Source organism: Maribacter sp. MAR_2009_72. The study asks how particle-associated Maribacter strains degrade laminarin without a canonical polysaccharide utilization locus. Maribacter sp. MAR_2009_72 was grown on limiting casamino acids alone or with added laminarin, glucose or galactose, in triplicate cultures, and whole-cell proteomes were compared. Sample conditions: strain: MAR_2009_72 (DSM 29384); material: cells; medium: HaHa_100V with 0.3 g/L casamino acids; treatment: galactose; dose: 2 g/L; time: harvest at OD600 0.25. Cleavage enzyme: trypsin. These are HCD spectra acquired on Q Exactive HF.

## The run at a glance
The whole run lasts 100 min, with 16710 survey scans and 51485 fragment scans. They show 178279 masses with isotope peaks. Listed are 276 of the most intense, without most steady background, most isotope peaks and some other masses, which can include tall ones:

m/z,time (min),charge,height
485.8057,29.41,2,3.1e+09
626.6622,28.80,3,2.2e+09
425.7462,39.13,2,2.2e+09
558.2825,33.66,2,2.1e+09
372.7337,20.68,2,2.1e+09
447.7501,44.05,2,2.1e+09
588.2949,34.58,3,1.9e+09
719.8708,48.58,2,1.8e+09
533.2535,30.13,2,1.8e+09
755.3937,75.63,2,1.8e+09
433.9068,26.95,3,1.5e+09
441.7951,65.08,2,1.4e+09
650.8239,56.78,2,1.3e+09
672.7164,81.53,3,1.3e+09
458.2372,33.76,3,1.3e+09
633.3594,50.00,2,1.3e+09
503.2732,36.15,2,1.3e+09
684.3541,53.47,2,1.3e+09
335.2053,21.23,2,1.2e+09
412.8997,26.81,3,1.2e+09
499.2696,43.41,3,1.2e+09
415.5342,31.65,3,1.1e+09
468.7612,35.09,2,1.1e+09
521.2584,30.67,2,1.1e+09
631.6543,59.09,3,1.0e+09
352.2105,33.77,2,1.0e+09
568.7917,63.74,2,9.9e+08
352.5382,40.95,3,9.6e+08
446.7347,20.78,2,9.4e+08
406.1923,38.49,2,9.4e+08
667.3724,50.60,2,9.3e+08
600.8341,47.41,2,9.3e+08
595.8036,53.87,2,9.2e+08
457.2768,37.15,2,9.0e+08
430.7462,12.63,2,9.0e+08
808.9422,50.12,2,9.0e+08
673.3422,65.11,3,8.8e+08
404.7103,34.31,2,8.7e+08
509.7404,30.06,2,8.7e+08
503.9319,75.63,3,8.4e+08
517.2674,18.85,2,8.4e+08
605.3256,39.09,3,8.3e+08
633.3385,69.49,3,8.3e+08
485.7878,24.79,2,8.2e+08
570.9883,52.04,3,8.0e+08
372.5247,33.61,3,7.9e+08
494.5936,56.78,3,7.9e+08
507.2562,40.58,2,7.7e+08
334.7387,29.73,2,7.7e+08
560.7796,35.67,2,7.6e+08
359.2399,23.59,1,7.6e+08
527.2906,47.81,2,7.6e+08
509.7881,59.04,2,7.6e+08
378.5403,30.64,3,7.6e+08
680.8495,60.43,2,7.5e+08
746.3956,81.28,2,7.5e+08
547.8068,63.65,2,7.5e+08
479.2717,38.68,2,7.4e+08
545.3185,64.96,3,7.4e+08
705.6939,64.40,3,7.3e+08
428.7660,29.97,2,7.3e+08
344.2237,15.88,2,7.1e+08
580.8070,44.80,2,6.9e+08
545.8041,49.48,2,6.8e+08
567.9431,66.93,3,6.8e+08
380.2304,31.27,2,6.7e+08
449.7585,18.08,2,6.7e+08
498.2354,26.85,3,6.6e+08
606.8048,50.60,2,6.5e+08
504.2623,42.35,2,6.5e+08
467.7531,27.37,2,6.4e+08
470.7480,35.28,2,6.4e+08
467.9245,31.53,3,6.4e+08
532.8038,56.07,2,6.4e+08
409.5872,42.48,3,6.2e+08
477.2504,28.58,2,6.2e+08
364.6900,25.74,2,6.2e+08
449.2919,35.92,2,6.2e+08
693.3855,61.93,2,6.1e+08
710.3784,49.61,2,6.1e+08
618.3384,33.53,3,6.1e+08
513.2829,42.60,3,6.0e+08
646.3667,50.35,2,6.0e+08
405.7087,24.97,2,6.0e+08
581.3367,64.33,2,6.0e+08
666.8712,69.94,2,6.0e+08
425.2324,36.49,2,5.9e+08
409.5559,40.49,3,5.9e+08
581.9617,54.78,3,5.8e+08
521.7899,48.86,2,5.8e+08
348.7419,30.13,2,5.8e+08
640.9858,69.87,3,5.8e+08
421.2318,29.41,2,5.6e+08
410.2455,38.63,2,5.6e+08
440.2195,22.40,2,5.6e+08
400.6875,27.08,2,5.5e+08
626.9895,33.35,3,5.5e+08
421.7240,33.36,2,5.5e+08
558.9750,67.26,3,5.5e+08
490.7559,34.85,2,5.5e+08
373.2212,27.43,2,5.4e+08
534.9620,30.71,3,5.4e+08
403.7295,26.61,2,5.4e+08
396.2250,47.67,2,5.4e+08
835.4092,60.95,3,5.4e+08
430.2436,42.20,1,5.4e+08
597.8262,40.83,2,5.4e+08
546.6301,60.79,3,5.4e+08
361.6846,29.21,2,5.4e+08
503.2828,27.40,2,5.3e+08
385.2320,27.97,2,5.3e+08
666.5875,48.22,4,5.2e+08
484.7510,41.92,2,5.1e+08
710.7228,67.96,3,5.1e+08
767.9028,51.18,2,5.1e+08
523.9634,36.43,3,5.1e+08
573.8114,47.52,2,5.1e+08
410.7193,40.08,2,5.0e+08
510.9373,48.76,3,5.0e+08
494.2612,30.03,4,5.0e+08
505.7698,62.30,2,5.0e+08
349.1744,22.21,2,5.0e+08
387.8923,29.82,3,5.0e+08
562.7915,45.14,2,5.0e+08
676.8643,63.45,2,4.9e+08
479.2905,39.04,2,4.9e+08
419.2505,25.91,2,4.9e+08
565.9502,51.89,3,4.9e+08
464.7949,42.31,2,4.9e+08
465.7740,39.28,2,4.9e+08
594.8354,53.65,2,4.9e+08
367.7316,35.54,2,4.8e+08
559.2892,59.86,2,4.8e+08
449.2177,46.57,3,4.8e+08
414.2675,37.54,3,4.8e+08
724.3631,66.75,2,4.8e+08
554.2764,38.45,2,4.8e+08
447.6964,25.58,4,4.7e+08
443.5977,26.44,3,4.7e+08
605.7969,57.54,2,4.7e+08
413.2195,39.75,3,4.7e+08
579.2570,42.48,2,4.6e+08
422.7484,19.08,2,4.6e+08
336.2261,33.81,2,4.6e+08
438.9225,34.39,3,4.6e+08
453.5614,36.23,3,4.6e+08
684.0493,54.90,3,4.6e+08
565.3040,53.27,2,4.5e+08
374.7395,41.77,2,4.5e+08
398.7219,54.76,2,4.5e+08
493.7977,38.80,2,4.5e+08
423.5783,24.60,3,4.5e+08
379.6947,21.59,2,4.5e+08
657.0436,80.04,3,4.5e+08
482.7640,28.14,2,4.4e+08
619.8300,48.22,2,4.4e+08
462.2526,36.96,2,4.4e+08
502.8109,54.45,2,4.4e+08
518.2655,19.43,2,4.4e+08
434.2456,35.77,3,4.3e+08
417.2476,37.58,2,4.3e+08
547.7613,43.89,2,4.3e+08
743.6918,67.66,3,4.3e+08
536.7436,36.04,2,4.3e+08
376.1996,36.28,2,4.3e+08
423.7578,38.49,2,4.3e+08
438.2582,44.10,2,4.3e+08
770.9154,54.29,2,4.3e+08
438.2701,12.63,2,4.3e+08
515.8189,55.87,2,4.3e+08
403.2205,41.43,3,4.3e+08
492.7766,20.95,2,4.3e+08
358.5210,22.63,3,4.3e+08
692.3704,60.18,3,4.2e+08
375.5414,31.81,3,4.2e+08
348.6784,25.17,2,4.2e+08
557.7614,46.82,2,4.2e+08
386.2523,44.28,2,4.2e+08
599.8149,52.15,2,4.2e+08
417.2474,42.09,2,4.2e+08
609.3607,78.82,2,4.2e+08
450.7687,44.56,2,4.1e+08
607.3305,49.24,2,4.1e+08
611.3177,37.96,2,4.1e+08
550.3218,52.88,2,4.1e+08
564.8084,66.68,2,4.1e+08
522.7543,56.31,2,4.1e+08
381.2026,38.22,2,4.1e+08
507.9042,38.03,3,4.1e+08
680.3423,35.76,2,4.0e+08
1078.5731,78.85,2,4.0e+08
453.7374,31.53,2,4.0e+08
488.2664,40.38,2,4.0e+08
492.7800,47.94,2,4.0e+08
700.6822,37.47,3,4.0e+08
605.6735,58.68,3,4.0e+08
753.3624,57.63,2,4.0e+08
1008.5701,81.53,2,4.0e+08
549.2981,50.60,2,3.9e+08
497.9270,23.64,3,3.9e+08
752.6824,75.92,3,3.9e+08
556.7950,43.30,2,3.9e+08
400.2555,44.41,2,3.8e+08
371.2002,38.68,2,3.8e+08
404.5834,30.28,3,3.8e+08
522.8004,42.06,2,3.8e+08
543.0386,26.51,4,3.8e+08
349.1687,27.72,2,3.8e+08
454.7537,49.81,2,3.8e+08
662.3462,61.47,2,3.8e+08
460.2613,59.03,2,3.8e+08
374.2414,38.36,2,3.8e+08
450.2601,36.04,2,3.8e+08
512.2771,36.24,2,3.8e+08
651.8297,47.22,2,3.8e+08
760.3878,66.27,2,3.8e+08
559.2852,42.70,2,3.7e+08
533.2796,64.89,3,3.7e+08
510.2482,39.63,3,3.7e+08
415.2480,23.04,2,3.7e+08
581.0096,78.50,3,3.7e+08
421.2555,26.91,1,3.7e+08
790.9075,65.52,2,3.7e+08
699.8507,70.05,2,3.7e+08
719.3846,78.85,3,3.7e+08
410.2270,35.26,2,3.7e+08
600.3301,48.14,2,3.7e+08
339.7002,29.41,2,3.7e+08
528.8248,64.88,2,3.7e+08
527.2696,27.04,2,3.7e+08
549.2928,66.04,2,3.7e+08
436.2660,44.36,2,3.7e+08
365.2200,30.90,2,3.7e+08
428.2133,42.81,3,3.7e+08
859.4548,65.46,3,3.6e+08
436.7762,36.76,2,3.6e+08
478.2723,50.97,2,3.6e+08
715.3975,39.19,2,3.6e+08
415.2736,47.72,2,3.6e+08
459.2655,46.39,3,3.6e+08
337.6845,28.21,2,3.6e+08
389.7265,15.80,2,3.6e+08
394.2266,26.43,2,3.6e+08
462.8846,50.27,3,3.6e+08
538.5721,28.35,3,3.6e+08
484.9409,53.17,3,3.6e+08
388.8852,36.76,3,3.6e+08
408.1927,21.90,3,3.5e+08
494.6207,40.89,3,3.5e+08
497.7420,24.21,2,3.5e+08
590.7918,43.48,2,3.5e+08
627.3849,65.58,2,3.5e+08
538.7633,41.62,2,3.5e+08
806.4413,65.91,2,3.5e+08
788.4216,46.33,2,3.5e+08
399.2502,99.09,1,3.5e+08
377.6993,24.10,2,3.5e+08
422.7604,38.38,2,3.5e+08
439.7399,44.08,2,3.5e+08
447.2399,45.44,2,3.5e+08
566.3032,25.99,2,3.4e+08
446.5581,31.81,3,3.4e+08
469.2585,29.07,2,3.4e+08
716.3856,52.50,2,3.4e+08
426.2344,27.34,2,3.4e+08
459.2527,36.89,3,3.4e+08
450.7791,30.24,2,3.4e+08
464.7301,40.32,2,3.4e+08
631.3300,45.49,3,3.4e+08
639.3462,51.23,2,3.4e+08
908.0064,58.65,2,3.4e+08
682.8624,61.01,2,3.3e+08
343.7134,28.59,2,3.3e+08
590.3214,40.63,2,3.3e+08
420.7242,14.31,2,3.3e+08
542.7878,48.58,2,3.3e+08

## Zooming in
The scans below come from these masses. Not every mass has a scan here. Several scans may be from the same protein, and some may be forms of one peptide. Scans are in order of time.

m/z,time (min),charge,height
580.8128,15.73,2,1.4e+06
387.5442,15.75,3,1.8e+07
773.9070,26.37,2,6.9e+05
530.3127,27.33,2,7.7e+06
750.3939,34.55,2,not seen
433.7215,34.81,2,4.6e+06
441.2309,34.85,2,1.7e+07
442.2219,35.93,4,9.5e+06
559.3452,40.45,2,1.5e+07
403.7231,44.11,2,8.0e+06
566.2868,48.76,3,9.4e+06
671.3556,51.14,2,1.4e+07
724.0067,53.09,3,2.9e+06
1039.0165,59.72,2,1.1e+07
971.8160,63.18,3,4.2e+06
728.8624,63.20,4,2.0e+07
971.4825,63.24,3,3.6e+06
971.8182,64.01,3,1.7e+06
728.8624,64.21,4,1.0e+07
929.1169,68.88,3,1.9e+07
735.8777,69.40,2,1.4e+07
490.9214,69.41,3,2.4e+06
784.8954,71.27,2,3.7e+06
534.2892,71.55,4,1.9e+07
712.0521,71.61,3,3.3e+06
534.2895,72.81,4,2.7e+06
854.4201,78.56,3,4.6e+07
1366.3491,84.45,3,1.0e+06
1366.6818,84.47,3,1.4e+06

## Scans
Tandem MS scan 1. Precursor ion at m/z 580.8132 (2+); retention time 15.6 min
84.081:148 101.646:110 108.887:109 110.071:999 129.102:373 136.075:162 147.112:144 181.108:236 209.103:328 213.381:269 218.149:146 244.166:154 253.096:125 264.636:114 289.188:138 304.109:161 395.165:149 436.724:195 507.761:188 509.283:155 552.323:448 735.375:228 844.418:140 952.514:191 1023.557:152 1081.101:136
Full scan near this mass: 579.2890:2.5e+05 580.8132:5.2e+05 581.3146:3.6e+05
ID: HADAINLHAAK - 99%
Fragment ions:
immonium H	110.071
y1-18	129.102
b2	209.103
a2	181.108
b7	735.375
b8(2+)	436.724
y9	952.514
b10(2+)	507.761
y10	1023.557
b4	395.165
immonium K-17	84.081
y2	218.149
y1	147.112
y3	289.188

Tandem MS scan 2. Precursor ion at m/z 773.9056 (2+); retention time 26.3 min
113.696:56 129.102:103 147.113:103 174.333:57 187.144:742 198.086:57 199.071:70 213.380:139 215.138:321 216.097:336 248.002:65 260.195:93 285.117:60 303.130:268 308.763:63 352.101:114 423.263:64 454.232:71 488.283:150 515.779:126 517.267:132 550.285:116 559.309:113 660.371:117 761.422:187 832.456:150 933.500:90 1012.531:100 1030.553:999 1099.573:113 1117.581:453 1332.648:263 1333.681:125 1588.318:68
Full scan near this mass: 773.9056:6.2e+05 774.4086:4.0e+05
ID: TISQSPTATTAGQGVK - 99%
Fragment ions:
y11	1030.553
a2	187.144
y12	1117.581
internal SQ	216.097
b2	215.138
internal SQS	303.130
y8	761.422
y9	832.456
y5	488.283
b5	517.267
y11(2+)	515.779
y7	660.371
y12-18(2+)	550.285
y12-18	1099.573
y6	559.309
y1-18	129.102
y1	147.113
y11-18	1012.531
y10	933.500
internal SQS-18	285.117
internal SQ-18	198.086

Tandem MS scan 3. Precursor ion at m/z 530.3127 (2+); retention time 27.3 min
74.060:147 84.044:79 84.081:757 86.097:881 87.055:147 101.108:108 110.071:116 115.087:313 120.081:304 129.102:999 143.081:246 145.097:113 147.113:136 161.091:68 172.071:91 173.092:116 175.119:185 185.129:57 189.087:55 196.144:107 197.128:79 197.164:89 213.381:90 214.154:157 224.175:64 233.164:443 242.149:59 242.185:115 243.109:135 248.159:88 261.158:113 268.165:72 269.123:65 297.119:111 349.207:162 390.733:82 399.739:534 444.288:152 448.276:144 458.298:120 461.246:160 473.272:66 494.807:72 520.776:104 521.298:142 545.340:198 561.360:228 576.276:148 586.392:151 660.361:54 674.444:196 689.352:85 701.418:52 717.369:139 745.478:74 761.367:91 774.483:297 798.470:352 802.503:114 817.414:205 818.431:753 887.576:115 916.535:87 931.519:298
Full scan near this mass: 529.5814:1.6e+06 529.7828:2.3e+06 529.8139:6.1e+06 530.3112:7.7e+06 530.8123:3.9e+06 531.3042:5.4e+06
ID: KLTGDGSLLR - 85%; alternatively AANGAIIVTTK isolated at M+1 - 5%
Different peptides fit this precursor.
Fragment ions (first sequence):
immonium L/I	86.097
immonium K-17	84.081
y8	818.431
y9	931.519
y5	545.340
y1	175.119
immonium T	74.060
parent-18(2+)	521.298
b2	242.185
a1	101.108
b2-18	224.175
y6	660.361

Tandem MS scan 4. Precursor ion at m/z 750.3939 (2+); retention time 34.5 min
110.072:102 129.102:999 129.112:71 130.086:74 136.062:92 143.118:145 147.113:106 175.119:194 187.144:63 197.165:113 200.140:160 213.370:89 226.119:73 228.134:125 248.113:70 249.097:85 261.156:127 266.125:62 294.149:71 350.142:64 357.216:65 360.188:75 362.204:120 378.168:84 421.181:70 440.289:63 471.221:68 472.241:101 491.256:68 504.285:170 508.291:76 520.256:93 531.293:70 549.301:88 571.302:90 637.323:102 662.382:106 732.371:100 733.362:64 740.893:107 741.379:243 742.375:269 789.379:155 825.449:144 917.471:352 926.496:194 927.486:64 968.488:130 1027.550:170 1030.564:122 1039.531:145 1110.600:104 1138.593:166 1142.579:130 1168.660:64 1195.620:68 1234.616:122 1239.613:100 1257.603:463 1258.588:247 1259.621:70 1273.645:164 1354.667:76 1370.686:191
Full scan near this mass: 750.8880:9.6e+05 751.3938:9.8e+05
ID: RLTYFTGEAVTNK - 75%; alternatively other - 25%
Fragment ions:
y1-18	129.102
parent-18(2+)	741.379
b10	1138.593
b9	1039.531
b8	968.488
y2	261.156
y3	362.204
y1	147.113
a10	1110.600
b9(2+)	520.256
y1-17	130.086
a1	129.112

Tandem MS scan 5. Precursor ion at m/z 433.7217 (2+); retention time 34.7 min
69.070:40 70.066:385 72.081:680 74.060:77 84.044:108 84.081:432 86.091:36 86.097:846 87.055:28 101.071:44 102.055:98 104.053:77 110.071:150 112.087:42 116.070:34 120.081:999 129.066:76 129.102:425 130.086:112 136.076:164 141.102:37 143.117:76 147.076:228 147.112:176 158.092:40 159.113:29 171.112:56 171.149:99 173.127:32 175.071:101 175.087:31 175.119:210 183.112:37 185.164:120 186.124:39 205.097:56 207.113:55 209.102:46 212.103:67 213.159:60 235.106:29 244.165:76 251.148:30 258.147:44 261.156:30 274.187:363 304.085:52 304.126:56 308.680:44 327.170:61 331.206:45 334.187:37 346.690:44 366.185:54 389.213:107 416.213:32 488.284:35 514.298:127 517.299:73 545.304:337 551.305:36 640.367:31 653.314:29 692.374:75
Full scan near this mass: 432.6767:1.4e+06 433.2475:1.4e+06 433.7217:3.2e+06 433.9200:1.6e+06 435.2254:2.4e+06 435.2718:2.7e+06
ID: SSFGVDVR - 99%
Fragment ions:
immonium F	120.081
immonium V	72.081
y2	274.187
y5	545.304
a2	147.076
y1	175.119
y3	389.213
b2	175.071
y6	692.374
b3-18	304.126
y6(2+)	346.690
immonium R-17	112.087
y1-17	158.092
y4	488.284

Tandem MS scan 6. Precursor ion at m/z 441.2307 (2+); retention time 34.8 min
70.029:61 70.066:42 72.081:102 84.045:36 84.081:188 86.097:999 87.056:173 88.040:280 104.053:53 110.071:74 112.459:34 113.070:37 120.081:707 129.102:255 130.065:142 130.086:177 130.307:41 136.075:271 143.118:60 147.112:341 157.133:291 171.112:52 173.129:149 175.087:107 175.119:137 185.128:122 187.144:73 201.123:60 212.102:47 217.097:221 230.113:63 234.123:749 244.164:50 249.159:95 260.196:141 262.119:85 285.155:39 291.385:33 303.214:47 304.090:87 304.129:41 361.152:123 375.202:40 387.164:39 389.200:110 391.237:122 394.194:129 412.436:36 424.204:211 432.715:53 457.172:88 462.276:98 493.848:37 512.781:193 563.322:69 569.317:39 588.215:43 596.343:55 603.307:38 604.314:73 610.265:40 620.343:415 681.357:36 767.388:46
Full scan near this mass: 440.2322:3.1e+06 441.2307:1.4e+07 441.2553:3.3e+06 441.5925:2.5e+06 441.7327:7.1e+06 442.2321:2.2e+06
ID: NFGTAMIK - 99%
Fragment ions:
immonium L/I	86.097
a2	234.123
immonium F	120.081
y6	620.343
y1	147.112
y1-18	129.102
immonium K-17	84.081
y1-17	130.086
a1	87.056
y2	260.196
internal GTAM	361.152
y3	391.237
y4	462.276
b2	262.119
y5	563.322
internal GTA	230.113
immonium M	104.053
parent-17(2+)	432.715
internal GTA-18	212.102
y7-18(2+)	375.202

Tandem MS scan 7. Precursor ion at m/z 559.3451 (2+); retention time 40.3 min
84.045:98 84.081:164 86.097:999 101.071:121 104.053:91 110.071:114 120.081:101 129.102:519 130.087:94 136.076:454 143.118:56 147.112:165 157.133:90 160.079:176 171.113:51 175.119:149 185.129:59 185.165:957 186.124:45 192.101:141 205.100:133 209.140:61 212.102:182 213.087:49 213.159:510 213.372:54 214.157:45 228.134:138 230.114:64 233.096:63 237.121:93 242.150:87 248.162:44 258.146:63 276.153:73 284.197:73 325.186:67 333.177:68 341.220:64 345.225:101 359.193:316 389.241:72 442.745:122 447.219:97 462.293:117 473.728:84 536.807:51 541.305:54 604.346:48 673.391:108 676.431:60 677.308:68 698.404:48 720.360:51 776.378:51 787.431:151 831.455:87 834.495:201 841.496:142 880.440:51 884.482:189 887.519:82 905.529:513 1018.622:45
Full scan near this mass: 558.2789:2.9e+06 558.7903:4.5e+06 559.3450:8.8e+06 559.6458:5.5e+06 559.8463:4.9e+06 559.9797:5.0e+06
ID: VLAGTTITITK - 99%
Fragment ions:
immonium L/I	86.097
a2	185.165
y1-18	129.102
y9	905.529
b2	213.159
y8	834.495
internal AGT-18	212.102
y1	147.112
immonium K-17	84.081
y4	462.293
y1-17	130.087
internal LA-28	157.133
internal LAG	242.150
y9-18	887.519
b3	284.197
y7(2+)	389.241
b4	341.220
internal AGT	230.114
y6	676.431
internal LA	185.129
y10	1018.622
y2	248.162

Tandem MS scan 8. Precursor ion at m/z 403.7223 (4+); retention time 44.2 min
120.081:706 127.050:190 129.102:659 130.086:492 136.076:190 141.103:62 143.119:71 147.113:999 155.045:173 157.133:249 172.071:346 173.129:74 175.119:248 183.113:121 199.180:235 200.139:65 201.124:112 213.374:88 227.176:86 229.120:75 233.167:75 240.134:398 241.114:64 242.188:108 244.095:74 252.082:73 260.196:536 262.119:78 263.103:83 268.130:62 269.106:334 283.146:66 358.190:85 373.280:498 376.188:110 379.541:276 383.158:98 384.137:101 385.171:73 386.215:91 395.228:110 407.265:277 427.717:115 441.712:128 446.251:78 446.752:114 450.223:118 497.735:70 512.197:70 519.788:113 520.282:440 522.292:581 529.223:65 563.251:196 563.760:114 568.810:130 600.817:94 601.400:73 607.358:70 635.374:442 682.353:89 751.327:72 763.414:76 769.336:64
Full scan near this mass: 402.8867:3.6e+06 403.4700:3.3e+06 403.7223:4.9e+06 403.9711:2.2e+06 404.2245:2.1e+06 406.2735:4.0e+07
ID: MHDQKEIQDILLK isolated at M+1 - 99%
Fragment ions:
y1	147.113
y1-18	129.102
y2	260.196
y3	373.280
y1-17	130.086
b2	269.106
b9(2+)	563.251
b7(2+)	441.712
y2-18	242.188
b3	384.137
b6(2+)	385.171
y5	601.400
b6-18	751.327
b4	512.197
a2	241.114
b6	769.336

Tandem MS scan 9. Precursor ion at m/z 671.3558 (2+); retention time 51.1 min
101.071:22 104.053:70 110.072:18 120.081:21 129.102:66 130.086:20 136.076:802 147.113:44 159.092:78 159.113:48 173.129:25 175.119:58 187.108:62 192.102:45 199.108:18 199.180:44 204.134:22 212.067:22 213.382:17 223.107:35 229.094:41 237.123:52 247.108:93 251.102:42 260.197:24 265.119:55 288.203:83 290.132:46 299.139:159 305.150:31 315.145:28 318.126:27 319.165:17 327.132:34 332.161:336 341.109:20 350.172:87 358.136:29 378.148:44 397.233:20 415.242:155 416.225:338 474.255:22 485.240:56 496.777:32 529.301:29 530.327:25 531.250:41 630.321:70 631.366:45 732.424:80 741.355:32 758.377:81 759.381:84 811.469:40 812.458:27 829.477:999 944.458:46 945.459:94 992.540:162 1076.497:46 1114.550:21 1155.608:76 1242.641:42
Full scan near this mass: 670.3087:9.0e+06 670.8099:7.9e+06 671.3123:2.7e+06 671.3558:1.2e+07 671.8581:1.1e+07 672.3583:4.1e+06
ID: VSYYPTTIELR - 99%
Fragment ions:
y7	829.477
immonium Y	136.076
b3-18	332.161
y8	992.540
internal YY-28	299.139
y7(2+)	415.242
b3	350.172
y2	288.203
y6	732.424
y9	1155.608
b2	187.108
y1	175.119
a2	159.113
y10	1242.641
internal SY	251.102
y7-18	811.469
internal SY-28	223.107
internal YY	327.132
y8(2+)	496.777
y7-17	812.458
y4	530.327
internal PT	199.108

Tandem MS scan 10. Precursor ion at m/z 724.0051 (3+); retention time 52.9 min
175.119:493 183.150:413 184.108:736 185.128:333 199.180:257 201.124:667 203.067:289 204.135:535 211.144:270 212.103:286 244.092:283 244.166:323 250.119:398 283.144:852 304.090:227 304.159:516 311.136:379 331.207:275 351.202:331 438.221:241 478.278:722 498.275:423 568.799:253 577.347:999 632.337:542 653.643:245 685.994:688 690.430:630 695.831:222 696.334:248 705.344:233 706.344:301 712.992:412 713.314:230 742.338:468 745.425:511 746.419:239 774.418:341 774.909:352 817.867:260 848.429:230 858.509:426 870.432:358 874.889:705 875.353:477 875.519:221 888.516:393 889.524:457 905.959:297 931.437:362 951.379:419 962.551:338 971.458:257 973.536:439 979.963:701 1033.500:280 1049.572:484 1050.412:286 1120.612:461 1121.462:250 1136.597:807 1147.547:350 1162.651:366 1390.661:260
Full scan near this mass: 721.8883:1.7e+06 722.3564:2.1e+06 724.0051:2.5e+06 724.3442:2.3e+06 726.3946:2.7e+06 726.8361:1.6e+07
ID: NPPLNEDGSVNYKEDFFGK - 99%
Fragment ions:
a2	184.108
y15(2+)	874.889
y17(2+)	979.963
y18(3+)	685.994
y2	204.135
y6	742.338
y4	498.275
y16(2+)	931.437
y7	870.432
y9	1147.547
y3	351.202
b2	212.103
y8	1033.500
y12	1390.661
y14(2+)	817.867
y17-17(2+)	971.458
y12(2+) isotope	696.334
y17(3+)	653.643
y12(2+)	695.831

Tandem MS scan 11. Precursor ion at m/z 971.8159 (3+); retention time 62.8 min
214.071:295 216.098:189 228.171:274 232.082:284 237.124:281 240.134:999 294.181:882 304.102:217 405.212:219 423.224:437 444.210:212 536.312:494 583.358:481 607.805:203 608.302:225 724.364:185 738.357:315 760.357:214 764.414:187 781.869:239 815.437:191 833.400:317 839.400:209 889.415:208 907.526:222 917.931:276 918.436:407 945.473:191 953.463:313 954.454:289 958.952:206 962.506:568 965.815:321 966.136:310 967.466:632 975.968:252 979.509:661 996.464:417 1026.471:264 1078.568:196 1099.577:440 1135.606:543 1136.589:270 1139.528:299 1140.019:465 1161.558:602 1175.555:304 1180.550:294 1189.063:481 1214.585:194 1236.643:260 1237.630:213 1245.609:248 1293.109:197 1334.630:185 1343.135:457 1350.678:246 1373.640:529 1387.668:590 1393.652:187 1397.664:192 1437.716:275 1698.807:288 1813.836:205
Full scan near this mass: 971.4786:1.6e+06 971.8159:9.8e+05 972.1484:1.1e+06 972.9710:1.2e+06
ID: KVTMQNLFHDGGFSNTGVSQEVIEKF isolated at M+1 - 99%
Fragment ions:
y2	294.181
y8	979.509
b18(2+)	967.466
b8	962.506
y10	1135.606
y4	536.312
b22(2+)	1189.063
y24(2+)	1343.135
b9	1099.577
y3	423.224
b17(2+) isotope	918.436
parent-17(3+)	965.815
b13(2+)	738.357
b21(2+)	1139.528
b22-17(2+)	1180.550
y16	1698.807
b17(2+)	917.931
y13	1437.716
b2	228.171
y11	1236.643
y18(2+)	975.968
b23(2+)	1245.609
y12	1350.678
b14(2+)	781.869
b10(2+) isotope	608.302
y3-18	405.212
internal VSQE	444.210
b16(2+)	889.415
b18-17(2+)	958.952
y17	1813.836
b10(2+)	607.805
y9	1078.568
b10	1214.585
b7	815.437
b8-17	945.473
internal NT	216.098
y6	764.414
y24-17(2+)	1334.630

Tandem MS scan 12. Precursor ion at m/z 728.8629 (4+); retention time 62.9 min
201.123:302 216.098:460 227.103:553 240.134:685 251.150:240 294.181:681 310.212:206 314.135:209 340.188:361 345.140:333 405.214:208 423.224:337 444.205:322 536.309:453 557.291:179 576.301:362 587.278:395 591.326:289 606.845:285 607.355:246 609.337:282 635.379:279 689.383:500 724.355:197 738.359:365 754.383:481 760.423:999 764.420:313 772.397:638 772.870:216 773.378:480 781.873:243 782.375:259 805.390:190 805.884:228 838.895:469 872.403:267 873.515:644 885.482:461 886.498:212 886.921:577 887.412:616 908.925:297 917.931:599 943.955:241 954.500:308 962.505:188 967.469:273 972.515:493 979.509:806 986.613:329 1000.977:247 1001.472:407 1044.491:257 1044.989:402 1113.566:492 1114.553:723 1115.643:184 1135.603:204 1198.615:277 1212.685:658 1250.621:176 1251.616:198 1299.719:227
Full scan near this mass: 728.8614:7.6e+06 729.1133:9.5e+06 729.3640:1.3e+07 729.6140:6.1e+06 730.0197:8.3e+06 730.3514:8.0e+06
ID: KVTMQNLFHDGGFSNTGVSQEVIEKF - 90%
Fragment ions:
y8	979.509
y2	294.181
b17(2+)	917.931
b15(2+)	838.895
y4	536.309
b13(2+)	738.359
y3	423.224
internal SQE	345.140
y6	764.420
b17-18(2+)	908.925
y5	635.379
b18(2+)	967.469
b14(2+) isotope	782.375
b14(2+)	781.873
b14-18(2+)	772.870
y3-18	405.214
y10	1135.603
parent-18(4+)	724.355
b8	962.505

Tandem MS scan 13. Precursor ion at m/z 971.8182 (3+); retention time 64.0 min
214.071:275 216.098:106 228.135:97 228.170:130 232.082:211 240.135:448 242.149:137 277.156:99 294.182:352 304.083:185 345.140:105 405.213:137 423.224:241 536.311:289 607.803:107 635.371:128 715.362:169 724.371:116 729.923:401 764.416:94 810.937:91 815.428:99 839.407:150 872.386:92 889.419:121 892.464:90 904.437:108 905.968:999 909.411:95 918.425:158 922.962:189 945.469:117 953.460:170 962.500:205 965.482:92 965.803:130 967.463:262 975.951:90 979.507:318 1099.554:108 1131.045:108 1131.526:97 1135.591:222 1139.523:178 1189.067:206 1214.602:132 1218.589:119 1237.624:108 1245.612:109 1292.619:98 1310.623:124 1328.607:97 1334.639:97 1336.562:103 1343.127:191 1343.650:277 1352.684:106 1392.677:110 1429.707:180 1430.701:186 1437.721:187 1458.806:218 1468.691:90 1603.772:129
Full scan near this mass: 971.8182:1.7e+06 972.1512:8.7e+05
ID: KVTMQNLFHDGGFSNTGVSQEVIEKF isolated at M+1 - 99%
Fragment ions:
y2	294.182
y8	979.507
y4	536.311
b18(2+)	967.463
y3	423.224
y10	1135.591
b22(2+)	1189.067
b8	962.500
y24(2+)	1343.127
y13	1437.721
b21(2+)	1139.523
y3-18	405.213
b10	1214.602
parent-17(3+)	965.803
b2	228.170
y5	635.371
b12-18	1310.623
b16(2+)	889.419
y22-17(2+)	1218.589
b8-17	945.469
y25(2+)	1392.677
b23(2+)	1245.612
b9	1099.554
b10(2+)	607.803
internal NT	216.098
internal SQE	345.140
b7	815.428
y2-17	277.156
y23(2+)	1292.619
y24-17(2+)	1334.639
internal NL	228.135
b17-17(2+)	909.411
y6	764.416
parent-18(3+)	965.482
y18(2+)	975.951
y7	892.464

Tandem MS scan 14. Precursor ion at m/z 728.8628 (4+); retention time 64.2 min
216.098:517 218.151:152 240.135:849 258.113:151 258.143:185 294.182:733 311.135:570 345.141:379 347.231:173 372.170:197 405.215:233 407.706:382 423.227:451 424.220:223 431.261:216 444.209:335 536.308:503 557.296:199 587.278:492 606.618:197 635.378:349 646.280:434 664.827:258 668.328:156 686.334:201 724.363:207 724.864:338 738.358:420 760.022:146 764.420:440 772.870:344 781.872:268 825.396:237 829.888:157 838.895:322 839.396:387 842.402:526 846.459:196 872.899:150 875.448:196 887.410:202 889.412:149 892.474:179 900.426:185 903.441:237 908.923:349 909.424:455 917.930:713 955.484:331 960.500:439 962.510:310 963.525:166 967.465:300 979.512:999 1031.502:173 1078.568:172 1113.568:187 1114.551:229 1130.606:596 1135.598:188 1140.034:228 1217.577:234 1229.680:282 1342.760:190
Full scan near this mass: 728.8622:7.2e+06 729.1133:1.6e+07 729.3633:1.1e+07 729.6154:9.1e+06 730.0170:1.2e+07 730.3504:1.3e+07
The same precursor as scan 12. Shared peaks include that scan's b18(2+), y2, y3, y4, y5, y6, y8 and y10.
ID: KVTMQNLFHDGGFSNTGVSQEVIEKF - 99%
Fragment ions:
y8	979.512
internal EK-18	240.135
y2	294.182
b17(2+)	917.930
internal NT	216.098
y4	536.308
b17-17(2+)	909.424
y3	423.227
y6	764.420
b13(2+)	738.358
b15(2+) isotope	839.396
internal SQE	345.141
y5	635.378
b17-18(2+)	908.923
b14-18(2+)	772.870
internal VSQE	444.209
b15(2+)	838.895
b8	962.510
b18(2+)	967.465
b14(2+)	781.872
b12(2+)	664.827
y3-18	405.215
parent-18(4+)	724.363
y7-17	875.448
y10	1135.598
internal EK	258.143
y7	892.474
y9	1078.568
b15-18(2+)	829.888
b16(2+)	889.412
b21(3+)	760.022

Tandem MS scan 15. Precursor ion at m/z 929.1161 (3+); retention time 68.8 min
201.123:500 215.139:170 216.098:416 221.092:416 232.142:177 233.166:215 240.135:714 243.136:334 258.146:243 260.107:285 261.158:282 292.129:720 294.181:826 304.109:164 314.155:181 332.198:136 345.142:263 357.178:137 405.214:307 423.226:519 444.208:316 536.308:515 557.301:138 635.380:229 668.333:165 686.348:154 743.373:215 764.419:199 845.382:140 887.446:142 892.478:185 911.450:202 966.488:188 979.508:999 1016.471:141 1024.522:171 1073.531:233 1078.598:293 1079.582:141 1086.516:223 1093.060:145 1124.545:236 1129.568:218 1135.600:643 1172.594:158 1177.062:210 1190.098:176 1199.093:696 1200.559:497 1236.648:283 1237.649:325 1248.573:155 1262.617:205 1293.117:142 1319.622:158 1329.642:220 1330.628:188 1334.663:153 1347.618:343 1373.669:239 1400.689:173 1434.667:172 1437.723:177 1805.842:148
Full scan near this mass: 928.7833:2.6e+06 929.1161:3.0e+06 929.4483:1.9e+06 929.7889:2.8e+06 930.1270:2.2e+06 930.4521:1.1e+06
ID: VTMQNLFHDGGFSNTGVSQEVIEKF isolated at M+1 - 99%
Fragment ions:
y8	979.508
y2	294.181
internal GFS	292.129
internal EK-18	240.135
y10	1135.600
y3	423.226
y4	536.308
b2	201.123
b11	1200.559
internal NT	216.098
b12	1347.618
internal IE	243.136
y11 isotope	1237.649
internal VSQE	444.208
y3-18	405.214
internal MQ	260.107
y11	1236.648
internal LF	261.158
internal SQE	345.142
internal EK	258.146
y5	635.380
b9	1086.516
internal LF-28	233.166
y6	764.419
y7	892.478
b3-18	314.155
y13	1437.723
internal IE-28	215.139
a12	1319.622
b17	1805.842
internal QEV	357.178

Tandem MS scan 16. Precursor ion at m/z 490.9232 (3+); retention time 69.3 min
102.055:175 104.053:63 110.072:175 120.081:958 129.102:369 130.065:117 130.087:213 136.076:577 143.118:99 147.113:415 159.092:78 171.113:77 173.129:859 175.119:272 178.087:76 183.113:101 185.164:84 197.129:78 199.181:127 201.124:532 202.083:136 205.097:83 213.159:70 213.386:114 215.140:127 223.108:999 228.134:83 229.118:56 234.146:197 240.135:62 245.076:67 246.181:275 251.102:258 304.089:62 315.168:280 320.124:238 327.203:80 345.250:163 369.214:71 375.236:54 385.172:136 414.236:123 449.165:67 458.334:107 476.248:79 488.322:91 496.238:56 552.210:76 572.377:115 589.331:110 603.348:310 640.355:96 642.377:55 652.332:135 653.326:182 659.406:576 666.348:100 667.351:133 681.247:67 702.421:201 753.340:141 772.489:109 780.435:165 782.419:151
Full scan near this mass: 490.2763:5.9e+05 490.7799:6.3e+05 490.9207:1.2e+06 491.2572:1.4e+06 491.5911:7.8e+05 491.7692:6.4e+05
ID: SYFGDELSNLVVK - 99%
Fragment ions:
a2	223.108
immonium F	120.081
y3(2+)	173.129
immonium Y	136.076
y6	659.406
internal LS	201.124
y1	147.113
y1-18	129.102
internal LSN	315.168
y2	246.181
b2	251.102
internal FGD	320.124
y1-17	130.087
immonium E	102.055
y3	345.250
internal SN	202.083
internal SNLV	414.236
y5	572.377
y7	772.489
y4	458.334
internal LS-18	183.113
internal LV-28	185.164
internal NL	228.134
internal FG	205.097
internal NLV	327.203
b5-18	552.210
internal LV	213.159
internal DE	245.076
internal FGDE	449.165
b6-18	681.247
y6-17	642.377

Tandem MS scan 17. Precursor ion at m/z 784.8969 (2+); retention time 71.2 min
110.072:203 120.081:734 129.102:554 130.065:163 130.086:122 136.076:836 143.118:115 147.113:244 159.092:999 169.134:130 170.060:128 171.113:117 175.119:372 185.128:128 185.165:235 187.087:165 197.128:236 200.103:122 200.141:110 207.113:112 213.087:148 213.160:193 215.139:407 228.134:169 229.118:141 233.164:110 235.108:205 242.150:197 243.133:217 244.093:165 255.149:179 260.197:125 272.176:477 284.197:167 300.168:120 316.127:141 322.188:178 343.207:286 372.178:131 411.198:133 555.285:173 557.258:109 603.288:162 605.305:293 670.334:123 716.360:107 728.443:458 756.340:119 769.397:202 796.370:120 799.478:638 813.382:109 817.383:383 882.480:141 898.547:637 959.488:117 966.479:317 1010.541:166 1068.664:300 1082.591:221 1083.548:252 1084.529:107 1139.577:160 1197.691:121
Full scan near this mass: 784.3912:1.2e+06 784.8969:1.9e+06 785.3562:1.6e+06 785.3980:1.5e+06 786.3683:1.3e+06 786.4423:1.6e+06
ID: ELWEQLNTMYLK isolated at M+1 - 95%
Fragment ions:
immonium W	159.092
immonium Y	136.076
y1-18	129.102
a2	215.139
y1	147.113
b2	243.133
y6	769.397
y8	1010.541
y9	1139.577
y7	882.480
b3-18	411.198
y2	260.197
y1-17	130.086

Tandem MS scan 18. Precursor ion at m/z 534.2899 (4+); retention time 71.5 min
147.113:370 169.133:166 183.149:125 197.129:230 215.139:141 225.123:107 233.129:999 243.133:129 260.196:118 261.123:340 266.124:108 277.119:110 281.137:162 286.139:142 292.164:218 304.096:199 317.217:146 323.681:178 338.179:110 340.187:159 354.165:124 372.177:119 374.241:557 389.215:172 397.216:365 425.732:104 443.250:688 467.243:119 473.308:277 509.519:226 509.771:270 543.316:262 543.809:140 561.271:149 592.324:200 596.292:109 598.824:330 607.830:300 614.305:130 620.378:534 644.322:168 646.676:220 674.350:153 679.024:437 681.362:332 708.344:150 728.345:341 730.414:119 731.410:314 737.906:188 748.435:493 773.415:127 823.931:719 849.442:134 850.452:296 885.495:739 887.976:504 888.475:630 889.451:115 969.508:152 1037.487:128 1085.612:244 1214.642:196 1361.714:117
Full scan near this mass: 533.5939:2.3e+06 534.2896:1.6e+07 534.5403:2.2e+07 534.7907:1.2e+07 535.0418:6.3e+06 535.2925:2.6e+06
ID: VPYKGDLFESIHQFVGGLK - 99%
Fragment ions:
internal PY-28	233.129
y8	885.495
y15(2+)	823.931
y8(2+)	443.250
y16(2+) isotope	888.475
y4	374.241
y6	620.378
y16(2+)	887.976
y7	748.435
y18(3+)	679.024
y1	147.113
internal PY	261.123
y12(2+)	681.362
y11-18(2+)	598.824
y7-17	731.410
y11(2+)	607.830
y5	473.308
y18(4+) isotope	509.771
y10(2+)	543.316
y10	1085.612
b2	197.129
y18(4+)	509.519
y17(3+)	646.676
internal YK	292.164
y16(3+)	592.324
y11	1214.642
y13(2+)	737.906
internal PYK	389.215
a2	169.133
internal PYKGDL	674.350
y17(2+)	969.508
internal PYKGD	561.271
y3	317.217
internal GDL	286.139
b7	773.415
y2	260.196
y12	1361.714
internal FE	277.119
internal SIH	338.179
internal HQ	266.124

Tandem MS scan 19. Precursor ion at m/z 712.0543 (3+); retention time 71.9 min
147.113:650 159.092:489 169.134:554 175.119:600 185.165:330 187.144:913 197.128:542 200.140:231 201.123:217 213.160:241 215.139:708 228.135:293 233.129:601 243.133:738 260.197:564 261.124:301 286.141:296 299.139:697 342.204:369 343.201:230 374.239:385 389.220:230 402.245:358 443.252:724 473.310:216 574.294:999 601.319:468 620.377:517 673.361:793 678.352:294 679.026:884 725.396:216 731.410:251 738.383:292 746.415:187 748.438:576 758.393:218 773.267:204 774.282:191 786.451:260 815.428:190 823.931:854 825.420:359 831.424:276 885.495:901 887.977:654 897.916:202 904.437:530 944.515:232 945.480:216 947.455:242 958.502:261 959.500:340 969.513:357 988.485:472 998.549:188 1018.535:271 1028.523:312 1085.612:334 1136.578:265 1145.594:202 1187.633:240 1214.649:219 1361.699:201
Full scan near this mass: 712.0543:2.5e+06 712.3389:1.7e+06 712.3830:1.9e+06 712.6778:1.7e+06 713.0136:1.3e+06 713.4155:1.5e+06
Same neutral mass as scan 18, in a different charge state and at about the same time. Shared peaks include that scan's y8, y8(2+), y10, y11, y15(2+), y16(2+), y17(2+) and y18(3+).
ID: VPYKGDLFESIHQFVGGLK - 90%
Fragment ions:
y8	885.495
y18(3+)	679.026
y15(2+)	823.931
y8(2+)	443.252
y16(2+)	887.977
y1	147.113
y7	748.438
y2	260.197
a2	169.134
b2	197.128
y6	620.377
y4	374.239
y17(2+)	969.513
y10	1085.612
internal GDL	286.141
internal GGL	228.135
b14(2+)	831.424
b10	1136.578
y7-17	731.410
internal PYK	389.220
y11	1214.649
y5	473.310
y15-17(2+)	815.428

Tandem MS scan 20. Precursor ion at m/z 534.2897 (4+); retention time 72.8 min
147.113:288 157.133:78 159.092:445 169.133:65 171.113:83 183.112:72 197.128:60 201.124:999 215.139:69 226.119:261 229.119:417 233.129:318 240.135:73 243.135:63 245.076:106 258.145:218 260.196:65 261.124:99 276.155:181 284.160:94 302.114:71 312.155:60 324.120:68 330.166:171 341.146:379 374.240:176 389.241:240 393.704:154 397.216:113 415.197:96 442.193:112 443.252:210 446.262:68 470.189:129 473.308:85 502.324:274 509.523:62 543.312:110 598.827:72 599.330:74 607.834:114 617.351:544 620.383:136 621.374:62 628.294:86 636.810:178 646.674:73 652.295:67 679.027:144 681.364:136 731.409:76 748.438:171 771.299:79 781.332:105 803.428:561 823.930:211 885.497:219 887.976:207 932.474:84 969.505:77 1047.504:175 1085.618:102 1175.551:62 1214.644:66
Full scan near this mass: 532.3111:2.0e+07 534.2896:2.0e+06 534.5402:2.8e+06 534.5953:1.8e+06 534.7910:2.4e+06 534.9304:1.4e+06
Same precursor as scan 18. Recurring here: scan 18's y11(2+), y12(2+), y15(2+), y16(2+), y17(2+), y17(3+), y18(3+) and y18(4+).
ID: VPYKGDLFESIHQFVGGLK - 99%
Fragment ions:
y1	147.113
y8	885.497
y15(2+)	823.930
y8(2+)	443.252
y16(2+)	887.976
y4	374.240
y7	748.438
y18(3+)	679.027
y12(2+)	681.364
y6	620.383
y11(2+)	607.834
y10(2+)	543.312
y10	1085.618
y5	473.308
y17(2+)	969.505
y7-17	731.409
y11-18(2+) isotope	599.330
y17(3+)	646.674
y11-18(2+)	598.827
y11	1214.644
y2	260.196
a2	169.133
y18(4+)	509.523
b2	197.128
Likely interfering peptide: DLTPQDEWDLLEK, 3+, precursor 534.60. Ions: b2 229.119, y2 276.155, b3 330.166, y3 389.241, y4 502.324, y5 617.351, y6 803.428, y7 932.474, y8 1047.504, y9 1175.551

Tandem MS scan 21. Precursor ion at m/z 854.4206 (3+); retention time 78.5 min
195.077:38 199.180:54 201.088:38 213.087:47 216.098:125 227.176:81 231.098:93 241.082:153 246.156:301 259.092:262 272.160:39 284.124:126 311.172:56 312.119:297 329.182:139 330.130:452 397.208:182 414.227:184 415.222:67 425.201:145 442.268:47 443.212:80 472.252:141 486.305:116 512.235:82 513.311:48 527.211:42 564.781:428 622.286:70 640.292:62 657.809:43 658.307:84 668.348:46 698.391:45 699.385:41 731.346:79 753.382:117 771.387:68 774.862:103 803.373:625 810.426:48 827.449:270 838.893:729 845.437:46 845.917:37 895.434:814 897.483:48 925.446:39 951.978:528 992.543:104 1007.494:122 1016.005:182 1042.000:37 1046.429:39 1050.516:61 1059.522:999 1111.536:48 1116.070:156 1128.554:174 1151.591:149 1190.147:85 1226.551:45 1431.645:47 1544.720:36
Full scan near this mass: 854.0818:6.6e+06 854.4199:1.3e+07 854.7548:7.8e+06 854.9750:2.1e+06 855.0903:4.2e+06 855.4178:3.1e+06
ID: EEAISQLLAGSFADWDAAGRPEAR isolated at M+1 - 99%
Fragment ions:
y20(2+)	1059.522
y17(2+)	895.434
y16(2+)	838.893
y15(2+)	803.373
y18(2+)	951.978
b3	330.130
y10(2+)	564.781
y2	246.156
b3-18	312.119
y8	827.449
b2	259.092
y8(2+)	414.227
y19(2+)	1016.005
y10	1128.554
y21(2+)	1116.070
b2-18	241.082
y22(2+)	1151.591
b4-18	425.201
y4	472.252
internal ISQ	329.182
internal SQ	216.098
y19-17(2+)	1007.494
b7-18	753.382
y14(2+)	774.862
a2	231.098
b6	658.307
b5-18	512.235
internal LL	227.176
b4	443.212
y13(2+)	731.346
b7	771.387
a4	415.222
b6-18	640.292
y20-18(2+)	1050.516
internal ISQ-18	311.172
internal LL-28	199.180
y8-17	810.426
y10-17	1111.536
internal ISQL	442.268
y6-17	668.348
y11-17	1226.551
y12(2+)	657.809
y9-17	925.446
internal AIS	272.160
internal EA	201.088

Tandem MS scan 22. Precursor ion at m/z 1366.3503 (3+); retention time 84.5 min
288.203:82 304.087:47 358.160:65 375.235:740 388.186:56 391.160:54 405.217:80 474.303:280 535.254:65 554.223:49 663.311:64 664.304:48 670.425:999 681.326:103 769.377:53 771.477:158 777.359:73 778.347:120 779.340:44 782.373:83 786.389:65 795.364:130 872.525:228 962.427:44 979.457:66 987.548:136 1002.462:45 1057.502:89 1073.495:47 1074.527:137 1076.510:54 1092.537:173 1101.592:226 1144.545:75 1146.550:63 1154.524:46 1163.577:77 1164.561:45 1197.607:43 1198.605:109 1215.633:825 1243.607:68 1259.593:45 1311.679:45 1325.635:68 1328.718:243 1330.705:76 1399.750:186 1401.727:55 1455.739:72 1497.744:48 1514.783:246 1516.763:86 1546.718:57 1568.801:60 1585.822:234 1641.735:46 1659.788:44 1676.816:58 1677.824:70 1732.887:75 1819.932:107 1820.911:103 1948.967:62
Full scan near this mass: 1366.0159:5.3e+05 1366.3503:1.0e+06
ID: QIYFENPSIATNNAILDELESFADAINNDTTPVVSLR isolated at M+2 - 98%
Fragment ions:
y6	670.425
y11	1215.633
y3	375.235
y4	474.303
y14	1514.783
y12	1328.718
y15	1585.822
y8	872.525
y10	1101.592
y13	1399.750
b9	1092.537
y7	771.477
b9-18	1074.527
y9	987.548
b6	795.364
b6-17	778.347
y11-17	1198.605
y17	1819.932
b5	681.326
y2	288.203
b3	405.217
b10	1163.577
y21-18(2+)	1144.545
y16	1732.887
b6-18	777.359
b15 isotope	1677.824
b8	979.457
internal LDE	358.160
b4-17	535.254
b5-18	663.311
b10-17	1146.550
y18	1948.967
y15-17	1568.801
b15	1676.816
b14-17	1546.718
b3-17	388.186
internal FEN	391.160
internal YFEN	554.223
y14-17	1497.744
b5-17	664.304
y12-17	1311.679
b15-17	1659.788
b8-17	962.427

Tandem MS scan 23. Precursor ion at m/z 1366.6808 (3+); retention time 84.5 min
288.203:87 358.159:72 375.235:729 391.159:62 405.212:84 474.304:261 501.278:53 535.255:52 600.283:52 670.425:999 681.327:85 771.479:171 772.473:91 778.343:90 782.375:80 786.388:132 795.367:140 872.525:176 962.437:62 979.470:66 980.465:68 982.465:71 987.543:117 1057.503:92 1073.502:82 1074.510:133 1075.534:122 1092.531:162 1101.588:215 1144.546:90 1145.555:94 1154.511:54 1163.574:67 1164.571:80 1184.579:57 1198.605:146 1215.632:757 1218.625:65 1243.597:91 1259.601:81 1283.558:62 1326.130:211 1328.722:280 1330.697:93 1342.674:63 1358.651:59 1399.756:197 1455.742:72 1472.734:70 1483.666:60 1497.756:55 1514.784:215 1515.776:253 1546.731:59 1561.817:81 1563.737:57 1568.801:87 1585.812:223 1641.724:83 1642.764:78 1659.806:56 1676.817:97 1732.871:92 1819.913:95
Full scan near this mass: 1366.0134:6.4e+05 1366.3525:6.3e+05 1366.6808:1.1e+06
ID: QIYFENPSIATNNAILDELESFADAINNDTTPVVSLR isolated at M+3 - 99%
Fragment ions:
y6	670.425
y11	1215.632
y3	375.235
y12	1328.722
y4	474.304
y14 isotope	1515.776
y15	1585.812
y10	1101.588
y14	1514.784
y13	1399.756
y8	872.525
y7	771.479
b9	1092.531
y11-17	1198.605
b6	795.367
b9-18	1074.510
y9	987.543
b15	1676.817
y17	1819.913
b10-18	1145.555
y16	1732.871
b6-17	778.343
y21-18(2+)	1144.546
y2	288.203
y15-17	1568.801
b5	681.327
b3	405.212
b10 isotope	1164.571
internal LDE	358.159
b8 isotope	980.465
b10	1163.574
b8	979.470
internal FEN	391.159
b8-17	962.437
b14-17	1546.731
b14	1563.737
b15-17	1659.806
y14-17	1497.756
b4-17	535.255

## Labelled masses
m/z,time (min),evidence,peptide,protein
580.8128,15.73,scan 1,HADAINLHAAK,-
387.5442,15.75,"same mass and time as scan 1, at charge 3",HADAINLHAAK,-
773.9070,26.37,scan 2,TISQSPTATTAGQGVK,Enoyl-[acyl-carrier-protein] reductase [NADH] (A0A1H4T2U1)
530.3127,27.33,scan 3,KLTGDGSLLR,-
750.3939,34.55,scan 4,RLTYFTGEAVTNK (uncertain),-
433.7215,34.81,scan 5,SSFGVDVR,-
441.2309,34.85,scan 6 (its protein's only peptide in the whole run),NFGTAMIK,HDIG domain-containing protein (A0ABY0ULK5) (rests on one peptide)
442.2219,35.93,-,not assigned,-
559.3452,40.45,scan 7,VLAGTTITITK,-
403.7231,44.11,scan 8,MHDQKEIQDILLK isolated at M+1,-
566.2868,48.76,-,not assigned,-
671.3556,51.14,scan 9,VSYYPTTIELR,-
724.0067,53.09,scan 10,NPPLNEDGSVNYKEDFFGK,-
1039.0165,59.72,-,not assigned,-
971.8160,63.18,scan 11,KVTMQNLFHDGGFSNTGVSQEVIEKF isolated at M+1,Enoyl-[acyl-carrier-protein] reductase [NADH] (A0A1H4T2U1)
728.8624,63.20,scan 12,KVTMQNLFHDGGFSNTGVSQEVIEKF,Enoyl-[acyl-carrier-protein] reductase [NADH] (A0A1H4T2U1)
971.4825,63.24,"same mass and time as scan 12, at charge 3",KVTMQNLFHDGGFSNTGVSQEVIEKF,Enoyl-[acyl-carrier-protein] reductase [NADH] (A0A1H4T2U1)
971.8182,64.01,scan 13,KVTMQNLFHDGGFSNTGVSQEVIEKF isolated at M+1,Enoyl-[acyl-carrier-protein] reductase [NADH] (A0A1H4T2U1)
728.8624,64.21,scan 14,KVTMQNLFHDGGFSNTGVSQEVIEKF,Enoyl-[acyl-carrier-protein] reductase [NADH] (A0A1H4T2U1)
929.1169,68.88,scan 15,VTMQNLFHDGGFSNTGVSQEVIEKF isolated at M+1,Enoyl-[acyl-carrier-protein] reductase [NADH] (A0A1H4T2U1)
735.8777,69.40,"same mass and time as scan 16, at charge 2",SYFGDELSNLVVK,-
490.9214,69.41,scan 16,SYFGDELSNLVVK,-
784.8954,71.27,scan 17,ELWEQLNTMYLK isolated at M+1,-
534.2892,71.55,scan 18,VPYKGDLFESIHQFVGGLK,-
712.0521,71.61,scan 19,VPYKGDLFESIHQFVGGLK,-
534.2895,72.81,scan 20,VPYKGDLFESIHQFVGGLK,-
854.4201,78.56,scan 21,EEAISQLLAGSFADWDAAGRPEAR isolated at M+1,-
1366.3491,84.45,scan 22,QIYFENPSIATNNAILDELESFADAINNDTTPVVSLR isolated at M+2,-
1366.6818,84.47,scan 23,QIYFENPSIATNNAILDELESFADAINNDTTPVVSLR isolated at M+3,-

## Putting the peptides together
- Scans 2, 11, 12, 13, 14 and 15: 3 peptides of Enoyl-[acyl-carrier-protein] reductase [NADH] (SAMN05192540_3339, A0A1H4T2U1, Maribacter dokdonensis). These scans cover residues 191-206 and 243-268 of its 268 residues.